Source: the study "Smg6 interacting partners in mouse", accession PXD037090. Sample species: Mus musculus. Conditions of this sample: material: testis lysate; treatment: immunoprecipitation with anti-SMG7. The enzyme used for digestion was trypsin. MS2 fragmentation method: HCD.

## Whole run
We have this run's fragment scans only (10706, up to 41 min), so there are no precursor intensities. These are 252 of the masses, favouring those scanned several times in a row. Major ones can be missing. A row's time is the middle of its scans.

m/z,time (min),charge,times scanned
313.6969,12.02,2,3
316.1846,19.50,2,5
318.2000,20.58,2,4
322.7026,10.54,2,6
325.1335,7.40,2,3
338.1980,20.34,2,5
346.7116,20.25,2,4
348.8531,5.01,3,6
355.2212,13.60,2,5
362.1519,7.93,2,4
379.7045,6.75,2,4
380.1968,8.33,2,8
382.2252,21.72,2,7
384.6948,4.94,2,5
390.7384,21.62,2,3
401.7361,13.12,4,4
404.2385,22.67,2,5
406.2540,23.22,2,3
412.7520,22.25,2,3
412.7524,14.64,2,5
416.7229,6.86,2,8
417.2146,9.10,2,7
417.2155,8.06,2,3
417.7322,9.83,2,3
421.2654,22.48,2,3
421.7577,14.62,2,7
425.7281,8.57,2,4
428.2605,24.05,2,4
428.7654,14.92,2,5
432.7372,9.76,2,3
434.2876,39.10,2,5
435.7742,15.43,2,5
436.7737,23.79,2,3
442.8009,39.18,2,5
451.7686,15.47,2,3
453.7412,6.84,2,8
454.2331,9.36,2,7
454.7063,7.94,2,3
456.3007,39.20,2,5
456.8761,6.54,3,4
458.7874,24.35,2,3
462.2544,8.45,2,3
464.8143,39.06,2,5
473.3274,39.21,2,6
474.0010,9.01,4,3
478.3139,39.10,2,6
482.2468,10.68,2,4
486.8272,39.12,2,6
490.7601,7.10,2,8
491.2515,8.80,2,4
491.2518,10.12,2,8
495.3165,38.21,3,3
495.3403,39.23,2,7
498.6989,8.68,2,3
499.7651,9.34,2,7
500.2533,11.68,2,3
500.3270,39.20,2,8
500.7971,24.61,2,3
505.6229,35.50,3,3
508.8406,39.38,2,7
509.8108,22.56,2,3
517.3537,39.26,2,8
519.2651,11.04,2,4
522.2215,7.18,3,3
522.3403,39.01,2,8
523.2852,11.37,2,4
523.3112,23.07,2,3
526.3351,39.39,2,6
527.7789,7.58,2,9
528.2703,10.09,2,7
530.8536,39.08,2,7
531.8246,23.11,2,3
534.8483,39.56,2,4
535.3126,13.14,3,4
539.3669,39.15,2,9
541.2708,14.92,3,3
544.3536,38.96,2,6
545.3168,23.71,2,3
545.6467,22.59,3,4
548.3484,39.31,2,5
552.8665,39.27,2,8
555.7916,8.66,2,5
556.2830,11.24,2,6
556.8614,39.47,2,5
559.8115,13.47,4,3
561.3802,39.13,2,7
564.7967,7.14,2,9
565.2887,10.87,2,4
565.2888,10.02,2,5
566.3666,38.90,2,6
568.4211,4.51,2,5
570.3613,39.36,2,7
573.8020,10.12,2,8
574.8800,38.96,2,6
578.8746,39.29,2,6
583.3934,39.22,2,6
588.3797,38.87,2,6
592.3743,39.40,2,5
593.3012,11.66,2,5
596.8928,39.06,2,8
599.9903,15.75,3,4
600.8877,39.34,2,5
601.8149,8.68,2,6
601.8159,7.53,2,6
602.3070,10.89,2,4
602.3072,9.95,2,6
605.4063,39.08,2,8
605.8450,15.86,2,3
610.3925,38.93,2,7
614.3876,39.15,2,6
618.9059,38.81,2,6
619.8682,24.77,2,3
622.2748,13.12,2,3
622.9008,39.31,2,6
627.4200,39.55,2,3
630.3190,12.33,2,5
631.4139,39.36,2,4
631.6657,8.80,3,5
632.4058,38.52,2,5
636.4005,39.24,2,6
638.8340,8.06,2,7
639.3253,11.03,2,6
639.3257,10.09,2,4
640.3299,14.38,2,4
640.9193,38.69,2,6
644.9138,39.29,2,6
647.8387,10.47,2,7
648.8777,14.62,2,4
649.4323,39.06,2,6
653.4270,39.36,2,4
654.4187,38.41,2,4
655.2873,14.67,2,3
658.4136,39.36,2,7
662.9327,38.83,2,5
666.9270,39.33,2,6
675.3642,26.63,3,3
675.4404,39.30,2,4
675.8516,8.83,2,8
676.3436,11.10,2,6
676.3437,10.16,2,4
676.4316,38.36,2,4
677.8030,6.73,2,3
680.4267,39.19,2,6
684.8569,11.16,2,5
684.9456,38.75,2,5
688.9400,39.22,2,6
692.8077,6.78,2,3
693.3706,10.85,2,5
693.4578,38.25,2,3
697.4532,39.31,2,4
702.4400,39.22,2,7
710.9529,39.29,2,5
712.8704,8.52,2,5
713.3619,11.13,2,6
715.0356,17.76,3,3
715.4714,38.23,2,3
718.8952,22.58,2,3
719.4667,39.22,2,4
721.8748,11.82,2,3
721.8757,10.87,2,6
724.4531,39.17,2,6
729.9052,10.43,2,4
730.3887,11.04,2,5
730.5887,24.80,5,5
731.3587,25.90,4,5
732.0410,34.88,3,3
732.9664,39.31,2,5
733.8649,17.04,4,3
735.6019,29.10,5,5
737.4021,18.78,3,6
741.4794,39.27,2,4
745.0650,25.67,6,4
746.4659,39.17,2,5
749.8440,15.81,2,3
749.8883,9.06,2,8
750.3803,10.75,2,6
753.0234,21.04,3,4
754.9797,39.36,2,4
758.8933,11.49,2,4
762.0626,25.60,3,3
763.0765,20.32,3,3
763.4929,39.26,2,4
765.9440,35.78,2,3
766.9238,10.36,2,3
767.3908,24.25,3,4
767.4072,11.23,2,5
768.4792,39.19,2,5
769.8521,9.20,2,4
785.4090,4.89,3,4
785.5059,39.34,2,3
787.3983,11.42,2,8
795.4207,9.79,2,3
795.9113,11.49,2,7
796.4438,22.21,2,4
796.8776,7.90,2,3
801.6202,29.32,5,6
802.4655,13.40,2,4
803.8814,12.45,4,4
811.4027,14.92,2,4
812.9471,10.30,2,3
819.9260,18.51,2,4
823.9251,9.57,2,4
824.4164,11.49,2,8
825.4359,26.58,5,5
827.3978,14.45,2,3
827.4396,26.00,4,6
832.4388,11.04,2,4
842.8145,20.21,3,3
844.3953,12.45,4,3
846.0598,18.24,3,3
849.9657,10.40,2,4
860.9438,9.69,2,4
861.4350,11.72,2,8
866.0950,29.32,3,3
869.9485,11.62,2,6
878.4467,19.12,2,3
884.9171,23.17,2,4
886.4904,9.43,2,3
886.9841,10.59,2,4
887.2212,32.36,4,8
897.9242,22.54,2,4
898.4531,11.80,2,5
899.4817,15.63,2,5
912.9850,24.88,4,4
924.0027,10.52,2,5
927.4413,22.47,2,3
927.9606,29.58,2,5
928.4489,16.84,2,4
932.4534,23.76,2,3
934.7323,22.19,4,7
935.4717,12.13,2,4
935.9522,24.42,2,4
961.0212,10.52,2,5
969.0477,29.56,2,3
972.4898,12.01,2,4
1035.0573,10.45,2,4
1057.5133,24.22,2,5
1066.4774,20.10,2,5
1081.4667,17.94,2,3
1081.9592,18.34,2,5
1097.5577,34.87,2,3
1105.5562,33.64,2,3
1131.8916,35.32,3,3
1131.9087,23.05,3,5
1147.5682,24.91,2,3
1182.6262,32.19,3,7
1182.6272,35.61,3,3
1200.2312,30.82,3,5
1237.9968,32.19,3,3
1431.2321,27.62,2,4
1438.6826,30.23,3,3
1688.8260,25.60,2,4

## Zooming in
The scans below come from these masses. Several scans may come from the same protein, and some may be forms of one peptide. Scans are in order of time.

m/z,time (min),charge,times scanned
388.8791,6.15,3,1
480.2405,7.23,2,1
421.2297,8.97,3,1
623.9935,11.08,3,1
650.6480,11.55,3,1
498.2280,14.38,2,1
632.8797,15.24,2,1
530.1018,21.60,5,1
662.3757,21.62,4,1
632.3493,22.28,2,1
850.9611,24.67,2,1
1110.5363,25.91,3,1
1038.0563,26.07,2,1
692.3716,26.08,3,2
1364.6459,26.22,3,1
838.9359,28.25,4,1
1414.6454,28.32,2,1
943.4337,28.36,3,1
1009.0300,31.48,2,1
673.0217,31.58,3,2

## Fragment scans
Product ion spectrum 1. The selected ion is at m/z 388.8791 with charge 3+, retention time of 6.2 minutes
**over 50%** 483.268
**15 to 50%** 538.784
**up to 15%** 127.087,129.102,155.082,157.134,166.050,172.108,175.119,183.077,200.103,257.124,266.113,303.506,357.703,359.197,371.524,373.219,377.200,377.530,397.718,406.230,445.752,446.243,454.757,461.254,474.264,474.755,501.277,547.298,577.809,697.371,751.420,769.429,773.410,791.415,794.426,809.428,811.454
Best hit: AQGPPGRQPTR
Match confidence: 99%
Explained peaks: 127.087 is int(GP-CO), 155.082 is int(GP), 172.108 is a2, 175.119 is y1, 183.077 is b2-NH3, 200.103 is b2, 257.124 is b3, 303.506 is y8 3+, 357.703 is y6 2+, 373.219 is y3, 397.718 is y7-NH3 2+, 406.230 is y7 2+, 445.752 is y8-H2O 2+, 446.243 is y8-NH3 2+, 454.757 is y8 2+, 474.264 is y9-H2O 2+, 474.755 is y9-NH3 2+, 483.268 is y9 2+, 501.277 is y4, 538.784 is y10-NH3 2+, 547.298 is y10 2+, 697.371 is y6-NH3, 794.426 is y7-NH3, 811.454 is y7

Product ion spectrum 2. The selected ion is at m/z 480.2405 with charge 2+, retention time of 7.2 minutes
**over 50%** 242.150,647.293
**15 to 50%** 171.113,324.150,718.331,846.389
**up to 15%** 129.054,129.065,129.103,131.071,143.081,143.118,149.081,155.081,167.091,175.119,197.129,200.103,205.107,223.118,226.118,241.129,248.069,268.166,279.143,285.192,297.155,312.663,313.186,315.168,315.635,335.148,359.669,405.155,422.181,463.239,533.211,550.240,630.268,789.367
Best hit: LGAAPQSC[Carbamidomethyl]R
Match confidence: 99%
Explained peaks: 129.065 is int(GA), 143.081 is int(AA), 143.118 is a2, 171.113 is b2, 175.119 is y1, 200.103 is int(GAA), 226.118 is int(PQ), 242.150 is b3, 248.069 is int(SC[Carbamidomethyl]), 285.192 is a4, 297.155 is int(APQ), 313.186 is b4, 315.635 is y5-NH3 2+, 324.150 is y5 2+, 335.148 is y2, 359.669 is y6 2+, 405.155 is y3-NH3, 422.181 is y3, 533.211 is y4-NH3, 550.240 is y4, 630.268 is y5-NH3, 647.293 is y5, 718.331 is y6, 789.367 is y7, 846.389 is y8

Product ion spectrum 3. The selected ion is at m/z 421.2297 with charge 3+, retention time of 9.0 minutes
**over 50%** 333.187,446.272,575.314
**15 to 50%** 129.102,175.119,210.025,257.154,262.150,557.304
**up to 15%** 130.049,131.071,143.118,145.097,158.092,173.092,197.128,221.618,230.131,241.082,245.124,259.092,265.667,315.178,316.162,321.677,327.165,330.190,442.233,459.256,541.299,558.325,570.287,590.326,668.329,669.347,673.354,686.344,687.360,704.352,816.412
Best hit: KKSDVEELASR
Match confidence: 99%
Explained peaks: 129.102 is b2 2+, 158.092 is y1-NH3, 175.119 is y1, 221.618 is b4-NH3 2+, 230.131 is b4 2+, 241.082 is int(EE-H2O), 245.124 is y2-NH3, 259.092 is int(EE), 262.150 is y2, 315.178 is y3-H2O, 316.162 is y3-NH3, 333.187 is y3, 442.233 is b4-NH3, 446.272 is y4, 459.256 is b4, 541.299 is b5-NH3, 557.304 is y5-H2O, 558.325 is b5, 575.314 is y5, 686.344 is y6-H2O, 687.360 is b6, 704.352 is y6, 816.412 is b7

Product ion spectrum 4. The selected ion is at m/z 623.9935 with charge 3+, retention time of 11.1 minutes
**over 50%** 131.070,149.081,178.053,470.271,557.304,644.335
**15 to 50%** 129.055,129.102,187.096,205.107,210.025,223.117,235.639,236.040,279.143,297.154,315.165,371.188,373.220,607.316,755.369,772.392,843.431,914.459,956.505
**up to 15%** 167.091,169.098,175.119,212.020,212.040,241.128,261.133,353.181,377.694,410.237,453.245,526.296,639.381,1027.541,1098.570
Best hit: AKGTPALTSEAAQSSPPTR
Match confidence: 99%
Explained peaks: 169.098 is int(PA), 175.119 is y1, 235.639 is y4 2+, 373.220 is y3, 377.694 is y7-H2O 2+, 453.245 is y4-NH3, 470.271 is y4, 526.296 is b6, 557.304 is y5, 639.381 is b7, 644.335 is y6, 755.369 is y7-NH3, 772.392 is y7, 843.431 is y8, 914.459 is y9, 956.505 is b10, 1027.541 is b11, 1098.570 is b12

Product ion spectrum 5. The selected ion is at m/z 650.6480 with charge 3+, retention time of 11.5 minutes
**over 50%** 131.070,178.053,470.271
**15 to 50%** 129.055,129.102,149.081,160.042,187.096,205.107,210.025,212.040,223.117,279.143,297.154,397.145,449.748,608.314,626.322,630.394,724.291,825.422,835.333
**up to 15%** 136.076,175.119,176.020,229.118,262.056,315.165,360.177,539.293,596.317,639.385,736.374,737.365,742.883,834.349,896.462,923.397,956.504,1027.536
Compared with scan 4, the neutral mass is about 79.96 Da heavier. Recurring here: scan 4's b7, b10, b11, y1 and y4. Moved by the same mass: that scan's y8 to 923.397.
Best hit: AKGTPALTSEAAQSS[Phospho]PPTR
Match confidence: 90%
Explained peaks: 175.119 is y1, 470.271 is y4, 539.293 is y5-H3PO4, 626.322 is y6-H3PO4, 639.385 is b7, 825.422 is y8-H3PO4, 834.349 is y7-H2O, 835.333 is y7-NH3, 896.462 is y9-H3PO4, 923.397 is y8, 956.504 is b10, 1027.536 is b11

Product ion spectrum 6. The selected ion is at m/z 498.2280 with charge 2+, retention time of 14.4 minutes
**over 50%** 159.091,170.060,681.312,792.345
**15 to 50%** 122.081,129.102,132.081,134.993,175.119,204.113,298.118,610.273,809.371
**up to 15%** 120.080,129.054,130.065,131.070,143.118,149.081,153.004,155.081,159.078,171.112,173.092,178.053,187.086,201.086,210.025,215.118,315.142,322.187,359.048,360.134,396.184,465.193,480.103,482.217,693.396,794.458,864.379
Best hit: WQAQC[Carbamidomethyl]FR
Match confidence: 99%
Explained peaks: 120.080 is imm(F), 159.091 is imm(W), 175.119 is y1, 298.118 is b2-NH3, 315.142 is b2, 322.187 is y2, 360.134 is int(AQC[Carbamidomethyl]), 465.193 is y3-NH3, 482.217 is y3, 610.273 is y4, 681.312 is y5, 792.345 is y6-NH3, 809.371 is y6

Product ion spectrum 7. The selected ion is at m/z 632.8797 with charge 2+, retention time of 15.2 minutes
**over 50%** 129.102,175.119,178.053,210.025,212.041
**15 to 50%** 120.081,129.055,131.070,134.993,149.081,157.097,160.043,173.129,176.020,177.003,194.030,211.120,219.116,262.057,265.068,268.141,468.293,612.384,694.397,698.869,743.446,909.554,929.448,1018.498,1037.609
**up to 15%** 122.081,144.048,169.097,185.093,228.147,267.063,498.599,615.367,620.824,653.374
Best hit: ARGAPSLPAAVVR
Match confidence: 90%
Explained peaks: 175.119 is y1, 211.120 is b2-NH3, 228.147 is b2, 268.141 is b3-NH3, 612.384 is y6, 653.374 is b7, 909.554 is y9, 1037.609 is y11

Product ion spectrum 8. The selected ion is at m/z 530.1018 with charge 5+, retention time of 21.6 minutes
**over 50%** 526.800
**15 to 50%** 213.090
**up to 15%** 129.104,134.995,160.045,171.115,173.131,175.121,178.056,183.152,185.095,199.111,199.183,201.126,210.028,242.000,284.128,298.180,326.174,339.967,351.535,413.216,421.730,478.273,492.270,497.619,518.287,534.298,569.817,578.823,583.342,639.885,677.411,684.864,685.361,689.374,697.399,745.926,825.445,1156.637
Best hit: TPSSKPSISLSAPDILPLHC[Carbamidomethyl]TIRR
Match confidence: 90%
Explained peaks: 171.115 is a2, 173.131 is int(SI-CO), 175.121 is y1, 185.095 is int(PS), 199.111 is b2, 201.126 is int(SI), 213.090 is int(PD), 284.128 is int(APD), 298.180 is int(PSI), 326.174 is int(PDI), 351.535 is y8 3+, 413.216 is y6-NH3 2+, 421.730 is y6 2+, 478.273 is y7 2+, 497.619 is y12 3+, 518.287 is y8-NH3 2+, 526.800 is y8 2+, 534.298 is b11-H2O 2+, 569.817 is b12-H2O 2+, 578.823 is b12 2+, 583.342 is y9 2+, 639.885 is y10 2+, 684.864 is b14 2+, 685.361 is b7, 697.399 is y11 2+, 745.926 is y12 2+, 1156.637 is b12

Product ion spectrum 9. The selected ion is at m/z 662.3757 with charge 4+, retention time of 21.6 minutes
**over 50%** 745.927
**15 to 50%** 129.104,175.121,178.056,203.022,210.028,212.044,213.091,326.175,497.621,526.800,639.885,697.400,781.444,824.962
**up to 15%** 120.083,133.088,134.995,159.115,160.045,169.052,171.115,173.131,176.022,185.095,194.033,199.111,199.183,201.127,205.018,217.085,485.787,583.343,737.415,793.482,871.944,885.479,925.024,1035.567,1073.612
The same neutral mass as scan 8, in a different charge state and at about the same time. Recurring here: that scan's b2, y1, y8 2+, y9 2+, y10 2+, y11 2+, y12 2+ and y12 3+.
Best hit: TPSSKPSISLSAPDILPLHC[Carbamidomethyl]TIRR
Match confidence: 90%
Explained peaks: 171.115 is a2, 173.131 is int(SI-CO), 175.121 is y1, 185.095 is int(PS), 199.111 is b2, 201.127 is int(SI), 213.091 is int(PD), 326.175 is int(PDI), 497.621 is y12 3+, 526.800 is y8 2+, 583.343 is y9 2+, 639.885 is y10 2+, 697.400 is y11 2+, 737.415 is y12-NH3 2+, 745.927 is y12 2+, 781.444 is y13 2+, 824.962 is y14 2+, 885.479 is b9, 925.024 is y16 2+, 1035.567 is y8-NH3, 1073.612 is y19 2+

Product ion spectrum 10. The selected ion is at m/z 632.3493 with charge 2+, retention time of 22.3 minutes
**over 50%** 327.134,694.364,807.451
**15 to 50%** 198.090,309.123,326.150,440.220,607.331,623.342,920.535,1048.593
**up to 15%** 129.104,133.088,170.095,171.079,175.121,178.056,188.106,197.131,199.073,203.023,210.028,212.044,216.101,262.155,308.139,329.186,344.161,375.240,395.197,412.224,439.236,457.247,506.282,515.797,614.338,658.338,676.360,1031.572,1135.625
Best hit: QSQLLSTMLSR
Match confidence: 90%
Explained peaks: 175.121 is y1, 188.106 is a2, 198.090 is b2-H2O, 199.073 is b2-NH3, 216.101 is b2, 262.155 is y2, 326.150 is b3-H2O, 327.134 is b3-NH3, 329.186 is int(SQL), 344.161 is b3, 375.240 is y3, 439.236 is b4-H2O, 440.220 is b4-NH3, 457.247 is b4, 506.282 is y4, 515.797 is y9-H2O 2+, 607.331 is y5, 623.342 is parent-H2O 2+, 676.360 is y6-H2O, 694.364 is y6, 807.451 is y7, 920.535 is y8, 1031.572 is y9-NH3, 1048.593 is y9, 1135.625 is y10

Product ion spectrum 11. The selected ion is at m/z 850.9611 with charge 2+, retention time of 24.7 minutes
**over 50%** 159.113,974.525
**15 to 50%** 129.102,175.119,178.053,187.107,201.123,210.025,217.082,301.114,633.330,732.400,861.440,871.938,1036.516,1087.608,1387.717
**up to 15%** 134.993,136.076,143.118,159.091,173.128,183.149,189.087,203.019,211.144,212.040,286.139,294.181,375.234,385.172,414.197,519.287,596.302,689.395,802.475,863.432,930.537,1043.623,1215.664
Best hit: LSLGDQILEVNGSSLR
Match confidence: 99%
Explained peaks: 173.128 is a2, 175.119 is y1, 201.123 is b2, 286.139 is int(LGD), 301.114 is int(GDQ), 375.234 is y3, 414.197 is int(LGDQ), 519.287 is y5, 596.302 is b6-H2O, 633.330 is y6, 732.400 is y7, 861.440 is y8, 974.525 is y9, 1087.608 is y10, 1215.664 is y11, 1387.717 is y13

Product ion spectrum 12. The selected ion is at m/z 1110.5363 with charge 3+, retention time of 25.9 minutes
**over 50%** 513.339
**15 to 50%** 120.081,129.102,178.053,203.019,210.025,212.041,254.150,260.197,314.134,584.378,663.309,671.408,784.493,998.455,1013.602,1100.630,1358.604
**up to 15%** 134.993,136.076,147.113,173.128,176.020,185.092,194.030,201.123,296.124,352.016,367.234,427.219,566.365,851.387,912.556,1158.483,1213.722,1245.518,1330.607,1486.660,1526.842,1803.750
Best hit: YRDLDSTFC[Carbamidomethyl]SLGASDDPSELSTQLSAPGVLK
Match confidence: 99%
Explained peaks: 120.081 is imm(F), 129.102 is y1-H2O, 136.076 is imm(Y), 147.113 is y1, 173.128 is int(SL-CO), 185.092 is int(PS), 201.123 is int(SL), 254.150 is int(PGV), 260.197 is y2, 296.124 is int(PSE-H2O), 314.134 is int(PSE), 367.234 is int(PGVL), 427.219 is int(PSEL), 513.339 is y5, 584.378 is y6, 663.309 is b5, 671.408 is y7, 784.493 is y8, 851.387 is b7, 912.556 is y9, 998.455 is b8, 1013.602 is y10, 1100.630 is y11, 1158.483 is b9, 1213.722 is y12, 1245.518 is b10, 1330.607 is a11, 1358.604 is b11, 1486.660 is b13, 1526.842 is y15, 1803.750 is b16

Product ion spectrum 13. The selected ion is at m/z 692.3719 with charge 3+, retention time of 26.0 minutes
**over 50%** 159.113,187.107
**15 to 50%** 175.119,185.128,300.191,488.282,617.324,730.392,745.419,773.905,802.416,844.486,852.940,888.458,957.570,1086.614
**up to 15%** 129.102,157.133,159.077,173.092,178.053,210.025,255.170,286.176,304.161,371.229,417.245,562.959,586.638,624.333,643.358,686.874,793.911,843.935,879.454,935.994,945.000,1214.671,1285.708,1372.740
Best hit: SVLATGSSSAQELVKEALER
Match confidence: 99%
Explained peaks: 157.133 is int(LA-CO), 159.077 is int(TG), 159.113 is a2, 173.092 is int(AT), 175.119 is y1, 185.128 is int(LA), 187.107 is b2, 286.176 is int(LAT), 300.191 is b3, 304.161 is y2, 371.229 is b4, 417.245 is y3, 488.282 is y4, 617.324 is y5, 643.358 is y11 2+, 686.874 is y12 2+, 730.392 is y13 2+, 745.419 is y6, 773.905 is y14 2+, 802.416 is y15 2+, 843.935 is y16-H2O 2+, 844.486 is y7, 852.940 is y16 2+, 879.454 is y17-H2O 2+, 888.458 is y17 2+, 935.994 is y18-H2O 2+, 945.000 is y18 2+, 957.570 is y8, 1086.614 is y9, 1214.671 is y10, 1285.708 is y11, 1372.740 is y12

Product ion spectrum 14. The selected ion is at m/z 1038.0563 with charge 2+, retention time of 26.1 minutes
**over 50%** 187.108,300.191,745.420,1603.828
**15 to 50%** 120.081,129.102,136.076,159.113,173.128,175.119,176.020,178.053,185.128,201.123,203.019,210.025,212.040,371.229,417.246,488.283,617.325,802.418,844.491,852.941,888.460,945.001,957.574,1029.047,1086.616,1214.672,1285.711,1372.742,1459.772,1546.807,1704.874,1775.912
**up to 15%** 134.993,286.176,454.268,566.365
The same neutral mass as scan 13, at another charge and at about the same time. Shared peaks include scan 13's y9, y10, y11, y12, y15 2+, y16 2+, y17 2+ and y18 2+.
Best hit: SVLATGSSSAQELVKEALER
Match confidence: 99%
Explained peaks: 159.113 is a2, 175.119 is y1, 185.128 is int(LA), 187.108 is b2, 286.176 is int(LAT), 300.191 is b3, 371.229 is b4, 417.246 is y3, 454.268 is b5-H2O, 488.283 is y4, 617.325 is y5, 745.420 is y6, 802.418 is y15 2+, 844.491 is y7, 852.941 is y16 2+, 888.460 is y17 2+, 945.001 is y18 2+, 957.574 is y8, 1029.047 is parent-H2O 2+, 1086.616 is y9, 1214.672 is y10, 1285.711 is y11, 1372.742 is y12, 1459.772 is y13, 1546.807 is y14, 1603.828 is y15, 1704.874 is y16, 1775.912 is y17

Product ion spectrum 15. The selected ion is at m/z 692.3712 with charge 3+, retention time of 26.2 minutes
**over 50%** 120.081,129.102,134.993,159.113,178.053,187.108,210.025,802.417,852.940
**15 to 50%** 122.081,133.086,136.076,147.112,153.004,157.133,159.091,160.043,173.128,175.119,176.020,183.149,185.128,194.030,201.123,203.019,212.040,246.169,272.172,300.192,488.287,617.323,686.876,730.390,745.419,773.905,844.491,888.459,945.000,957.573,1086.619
The same precursor as scan 13 and at about the same time. Shared peaks include that scan's y9, y12 2+, y13 2+, y14 2+, y15 2+, y16 2+, y17 2+ and y18 2+.
Best hit: SVLATGSSSAQELVKEALER
Match confidence: 99%
Explained peaks: 157.133 is int(LA-CO), 159.113 is a2, 175.119 is y1, 185.128 is int(LA), 187.108 is b2, 300.192 is b3, 488.287 is y4, 617.323 is y5, 686.876 is y12 2+, 730.390 is y13 2+, 745.419 is y6, 773.905 is y14 2+, 802.417 is y15 2+, 844.491 is y7, 852.940 is y16 2+, 888.459 is y17 2+, 945.000 is y18 2+, 957.573 is y8, 1086.619 is y9

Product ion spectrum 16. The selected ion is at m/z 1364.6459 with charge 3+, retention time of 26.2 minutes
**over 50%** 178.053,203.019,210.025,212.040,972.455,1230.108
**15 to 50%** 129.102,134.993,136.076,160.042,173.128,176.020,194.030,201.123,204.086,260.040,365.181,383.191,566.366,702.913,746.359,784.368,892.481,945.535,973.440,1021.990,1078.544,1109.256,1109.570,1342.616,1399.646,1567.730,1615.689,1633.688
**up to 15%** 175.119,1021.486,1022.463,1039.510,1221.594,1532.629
Best hit: GSQAGSLHTDSSC[Carbamidomethyl]MLTPPSTPLGLEPAGPSWPEPSGLC[Carbamidomethyl]GR
Match confidence: 60%
Explained peaks: 175.119 is y1, 383.191 is int(TPPS), 746.359 is y7, 784.368 is y15 2+, 972.455 is y9, 1221.594 is y24-NH3 2+, 1230.108 is y24 2+, 1342.616 is y12, 1399.646 is y13, 1532.629 is b15, 1567.730 is y15, 1615.689 is b16-H2O, 1633.688 is b16

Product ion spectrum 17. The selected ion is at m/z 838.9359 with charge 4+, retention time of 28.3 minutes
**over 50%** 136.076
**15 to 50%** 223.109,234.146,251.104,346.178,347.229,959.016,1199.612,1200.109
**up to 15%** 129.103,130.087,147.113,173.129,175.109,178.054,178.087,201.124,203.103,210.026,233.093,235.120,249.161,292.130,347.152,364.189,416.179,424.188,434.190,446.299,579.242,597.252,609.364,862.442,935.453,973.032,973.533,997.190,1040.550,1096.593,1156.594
Best hit: YSLYQC[Carbamidomethyl]PHLLLLQGYSQQHDSLVYVLSK
Match confidence: 90%
Explained peaks: 129.103 is y1-H2O, 130.087 is y1-NH3, 136.076 is imm(Y), 147.113 is y1, 173.129 is int(SL-CO), 201.124 is int(SL), 223.109 is a2, 233.093 is b2-H2O, 234.146 is y2, 235.120 is int(PH), 251.104 is b2, 292.130 is int(YQ), 346.178 is b3-H2O, 347.229 is y3, 364.189 is b3, 446.299 is y4, 609.364 is y5, 862.442 is y15 2+, 997.190 is y25 3+

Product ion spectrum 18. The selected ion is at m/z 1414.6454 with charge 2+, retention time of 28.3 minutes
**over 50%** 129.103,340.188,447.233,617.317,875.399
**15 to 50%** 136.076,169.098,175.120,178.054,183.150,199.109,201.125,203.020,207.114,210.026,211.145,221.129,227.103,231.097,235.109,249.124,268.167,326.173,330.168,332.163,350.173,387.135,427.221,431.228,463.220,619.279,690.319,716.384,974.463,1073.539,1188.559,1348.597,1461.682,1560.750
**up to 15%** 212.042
Best hit: YALDPEC[Carbamidomethyl]AGQYVLC[Carbamidomethyl]DVVGQAGDSGQR
Match confidence: 99%
Explained peaks: 136.076 is imm(Y), 175.120 is y1, 199.109 is int(PE-CO), 207.114 is a2, 227.103 is int(PE), 235.109 is b2, 326.173 is int(LDP), 387.135 is int(PEC[Carbamidomethyl]), 447.233 is y4, 463.220 is b4, 619.279 is y6, 690.319 is y7, 875.399 is y9, 974.463 is y10, 1073.539 is y11, 1188.559 is y12, 1348.597 is y13, 1461.682 is y14, 1560.750 is y15

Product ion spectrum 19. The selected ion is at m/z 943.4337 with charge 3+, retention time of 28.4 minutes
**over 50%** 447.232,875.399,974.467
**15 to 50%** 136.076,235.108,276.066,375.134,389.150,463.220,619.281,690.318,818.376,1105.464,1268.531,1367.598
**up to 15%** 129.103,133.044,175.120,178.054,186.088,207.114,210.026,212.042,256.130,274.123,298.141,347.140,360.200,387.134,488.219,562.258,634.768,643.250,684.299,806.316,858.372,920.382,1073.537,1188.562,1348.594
Same neutral mass as scan 18, at another charge and at about the same time. Recurring here: scan 18's y4, y6, y7, y9, y10, y11, y12 and y13.
Best hit: YALDPEC[Carbamidomethyl]AGQYVLC[Carbamidomethyl]DVVGQAGDSGQR
Match confidence: 99%
Explained peaks: 133.044 is imm(C(cam)), 136.076 is imm(Y), 175.120 is y1, 186.088 is int(GQ), 207.114 is a2, 235.108 is b2, 274.123 is int(LC[Carbamidomethyl]), 276.066 is int(C[Carbamidomethyl]D), 360.200 is y3, 375.134 is int(C[Carbamidomethyl]DV), 387.134 is int(PEC[Carbamidomethyl]), 389.150 is int(LC[Carbamidomethyl]D), 447.232 is y4, 463.220 is b4, 488.219 is int(VLC[Carbamidomethyl]D), 562.258 is y5, 619.281 is y6, 643.250 is int(PEC[Carbamidomethyl]AGQ), 690.318 is y7, 818.376 is y8, 858.372 is y9-NH3, 875.399 is y9, 920.382 is b8, 974.467 is y10, 1073.537 is y11, 1105.464 is b10, 1188.562 is y12, 1268.531 is b11, 1348.594 is y13, 1367.598 is b12

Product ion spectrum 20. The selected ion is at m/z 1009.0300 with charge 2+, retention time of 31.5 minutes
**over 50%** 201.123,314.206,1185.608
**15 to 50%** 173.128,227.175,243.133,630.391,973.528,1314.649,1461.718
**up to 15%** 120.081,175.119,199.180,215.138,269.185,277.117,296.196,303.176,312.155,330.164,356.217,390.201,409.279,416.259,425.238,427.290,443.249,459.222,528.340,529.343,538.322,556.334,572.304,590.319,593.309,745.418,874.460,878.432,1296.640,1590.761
Best hit: SLLLEFEPDVEDTLLQR
Match confidence: 99%
Explained peaks: 120.081 is imm(F), 173.128 is a2, 175.119 is y1, 199.180 is int(LL-CO), 201.123 is b2, 215.138 is int(TL), 227.175 is int(LL), 243.133 is int(LE), 277.117 is int(EF), 296.196 is b3-H2O, 303.176 is y2, 312.155 is int(PDV), 314.206 is b3, 330.164 is int(DTL), 356.217 is int(LLE), 390.201 is int(LEF), 409.279 is b4-H2O, 416.259 is y3, 427.290 is b4, 443.249 is int(DTLL), 528.340 is a5, 529.343 is y4, 538.322 is b5-H2O, 556.334 is b5, 593.309 is y10 2+, 630.391 is y5, 745.418 is y6, 874.460 is y7, 973.528 is y8, 1185.608 is y10, 1296.640 is y11-H2O, 1314.649 is y11, 1461.718 is y12, 1590.761 is y13

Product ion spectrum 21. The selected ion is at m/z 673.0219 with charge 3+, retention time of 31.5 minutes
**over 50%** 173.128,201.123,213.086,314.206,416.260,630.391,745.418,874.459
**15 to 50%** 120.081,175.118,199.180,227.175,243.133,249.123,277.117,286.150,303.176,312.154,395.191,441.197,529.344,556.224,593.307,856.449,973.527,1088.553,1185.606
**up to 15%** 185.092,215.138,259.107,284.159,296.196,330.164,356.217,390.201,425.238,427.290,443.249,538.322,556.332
Same neutral mass as scan 20, at another charge and at about the same time. The peaks in common include scan 20's y3, y4, y5, y6, y7, y8, y10 and y10 2+.
Best hit: SLLLEFEPDVEDTLLQR
Match confidence: 99%
Explained peaks: 120.081 is imm(F), 173.128 is a2, 175.118 is y1, 185.092 is int(PD-CO), 199.180 is int(LL-CO), 201.123 is b2, 213.086 is int(PD), 215.138 is int(TL), 227.175 is int(LL), 243.133 is int(LE), 249.123 is int(EF-CO), 259.107 is int(EF-H2O), 277.117 is int(EF), 286.150 is y2-NH3, 296.196 is b3-H2O, 303.176 is y2, 312.154 is int(PDV), 314.206 is b3, 330.164 is int(DTL), 356.217 is int(LLE), 390.201 is int(LEF), 416.260 is y3, 427.290 is b4, 441.197 is int(EPDV), 443.249 is int(DTLL), 529.344 is y4, 538.322 is b5-H2O, 556.224 is int(PDVED), 556.332 is b5, 593.307 is y10 2+, 630.391 is y5, 745.418 is y6, 856.449 is y7-H2O, 874.459 is y7, 973.527 is y8, 1088.553 is y9, 1185.606 is y10

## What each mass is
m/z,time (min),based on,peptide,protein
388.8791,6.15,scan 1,AQGPPGRQPTR,Radil
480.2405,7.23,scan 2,LGAAPQSC[Carbamidomethyl]R,Radil
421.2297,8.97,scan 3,KKSDVEELASR,Radil
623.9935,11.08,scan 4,AKGTPALTSEAAQSSPPTR,Radil
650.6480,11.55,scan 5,AKGTPALTSEAAQSS[Phospho]PPTR,Radil
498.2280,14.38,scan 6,WQAQC[Carbamidomethyl]FR,Radil
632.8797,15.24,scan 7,ARGAPSLPAAVVR,Radil
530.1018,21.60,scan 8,TPSSKPSISLSAPDILPLHC[Carbamidomethyl]TIRR,Radil
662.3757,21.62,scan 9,TPSSKPSISLSAPDILPLHC[Carbamidomethyl]TIRR,Radil
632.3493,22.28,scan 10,QSQLLSTMLSR,Radil
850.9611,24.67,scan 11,LSLGDQILEVNGSSLR,Radil
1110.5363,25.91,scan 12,YRDLDSTFC[Carbamidomethyl]SLGASDDPSELSTQLSAPGVLK,Radil
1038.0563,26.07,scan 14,SVLATGSSSAQELVKEALER,Radil
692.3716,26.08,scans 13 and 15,SVLATGSSSAQELVKEALER,Radil
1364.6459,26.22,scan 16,GSQAGSLHTDSSC[Carbamidomethyl]MLTPPSTPLGLEPAGPSWPEPSGLC[Carbamidomethyl]GR (uncertain),"Radil, if the peptide is right"
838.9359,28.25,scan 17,YSLYQC[Carbamidomethyl]PHLLLLQGYSQQHDSLVYVLSK,Radil
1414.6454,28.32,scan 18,YALDPEC[Carbamidomethyl]AGQYVLC[Carbamidomethyl]DVVGQAGDSGQR,Radil
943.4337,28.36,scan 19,YALDPEC[Carbamidomethyl]AGQYVLC[Carbamidomethyl]DVVGQAGDSGQR,Radil
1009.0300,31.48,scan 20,SLLLEFEPDVEDTLLQR,Radil
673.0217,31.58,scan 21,SLLLEFEPDVEDTLLQR,Radil

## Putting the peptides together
- Scans 1, 2, 3, 4, 5, 6, 7, 8, 9, 10, 11, 12, 13, 14, 15, 17, 18, 19, 20 and 21: 14 peptides of Ras-associating and dilute domain-containing protein (Radil, Q69Z89). These scans cover residues 49-59, 65-95, 109-161, 190-200, 221-239, 272-299, 308-331, 401-409, 417-429, 432-448, 899-909 and 1044-1059 of its 1099 residues. Scan 16 may belong here too.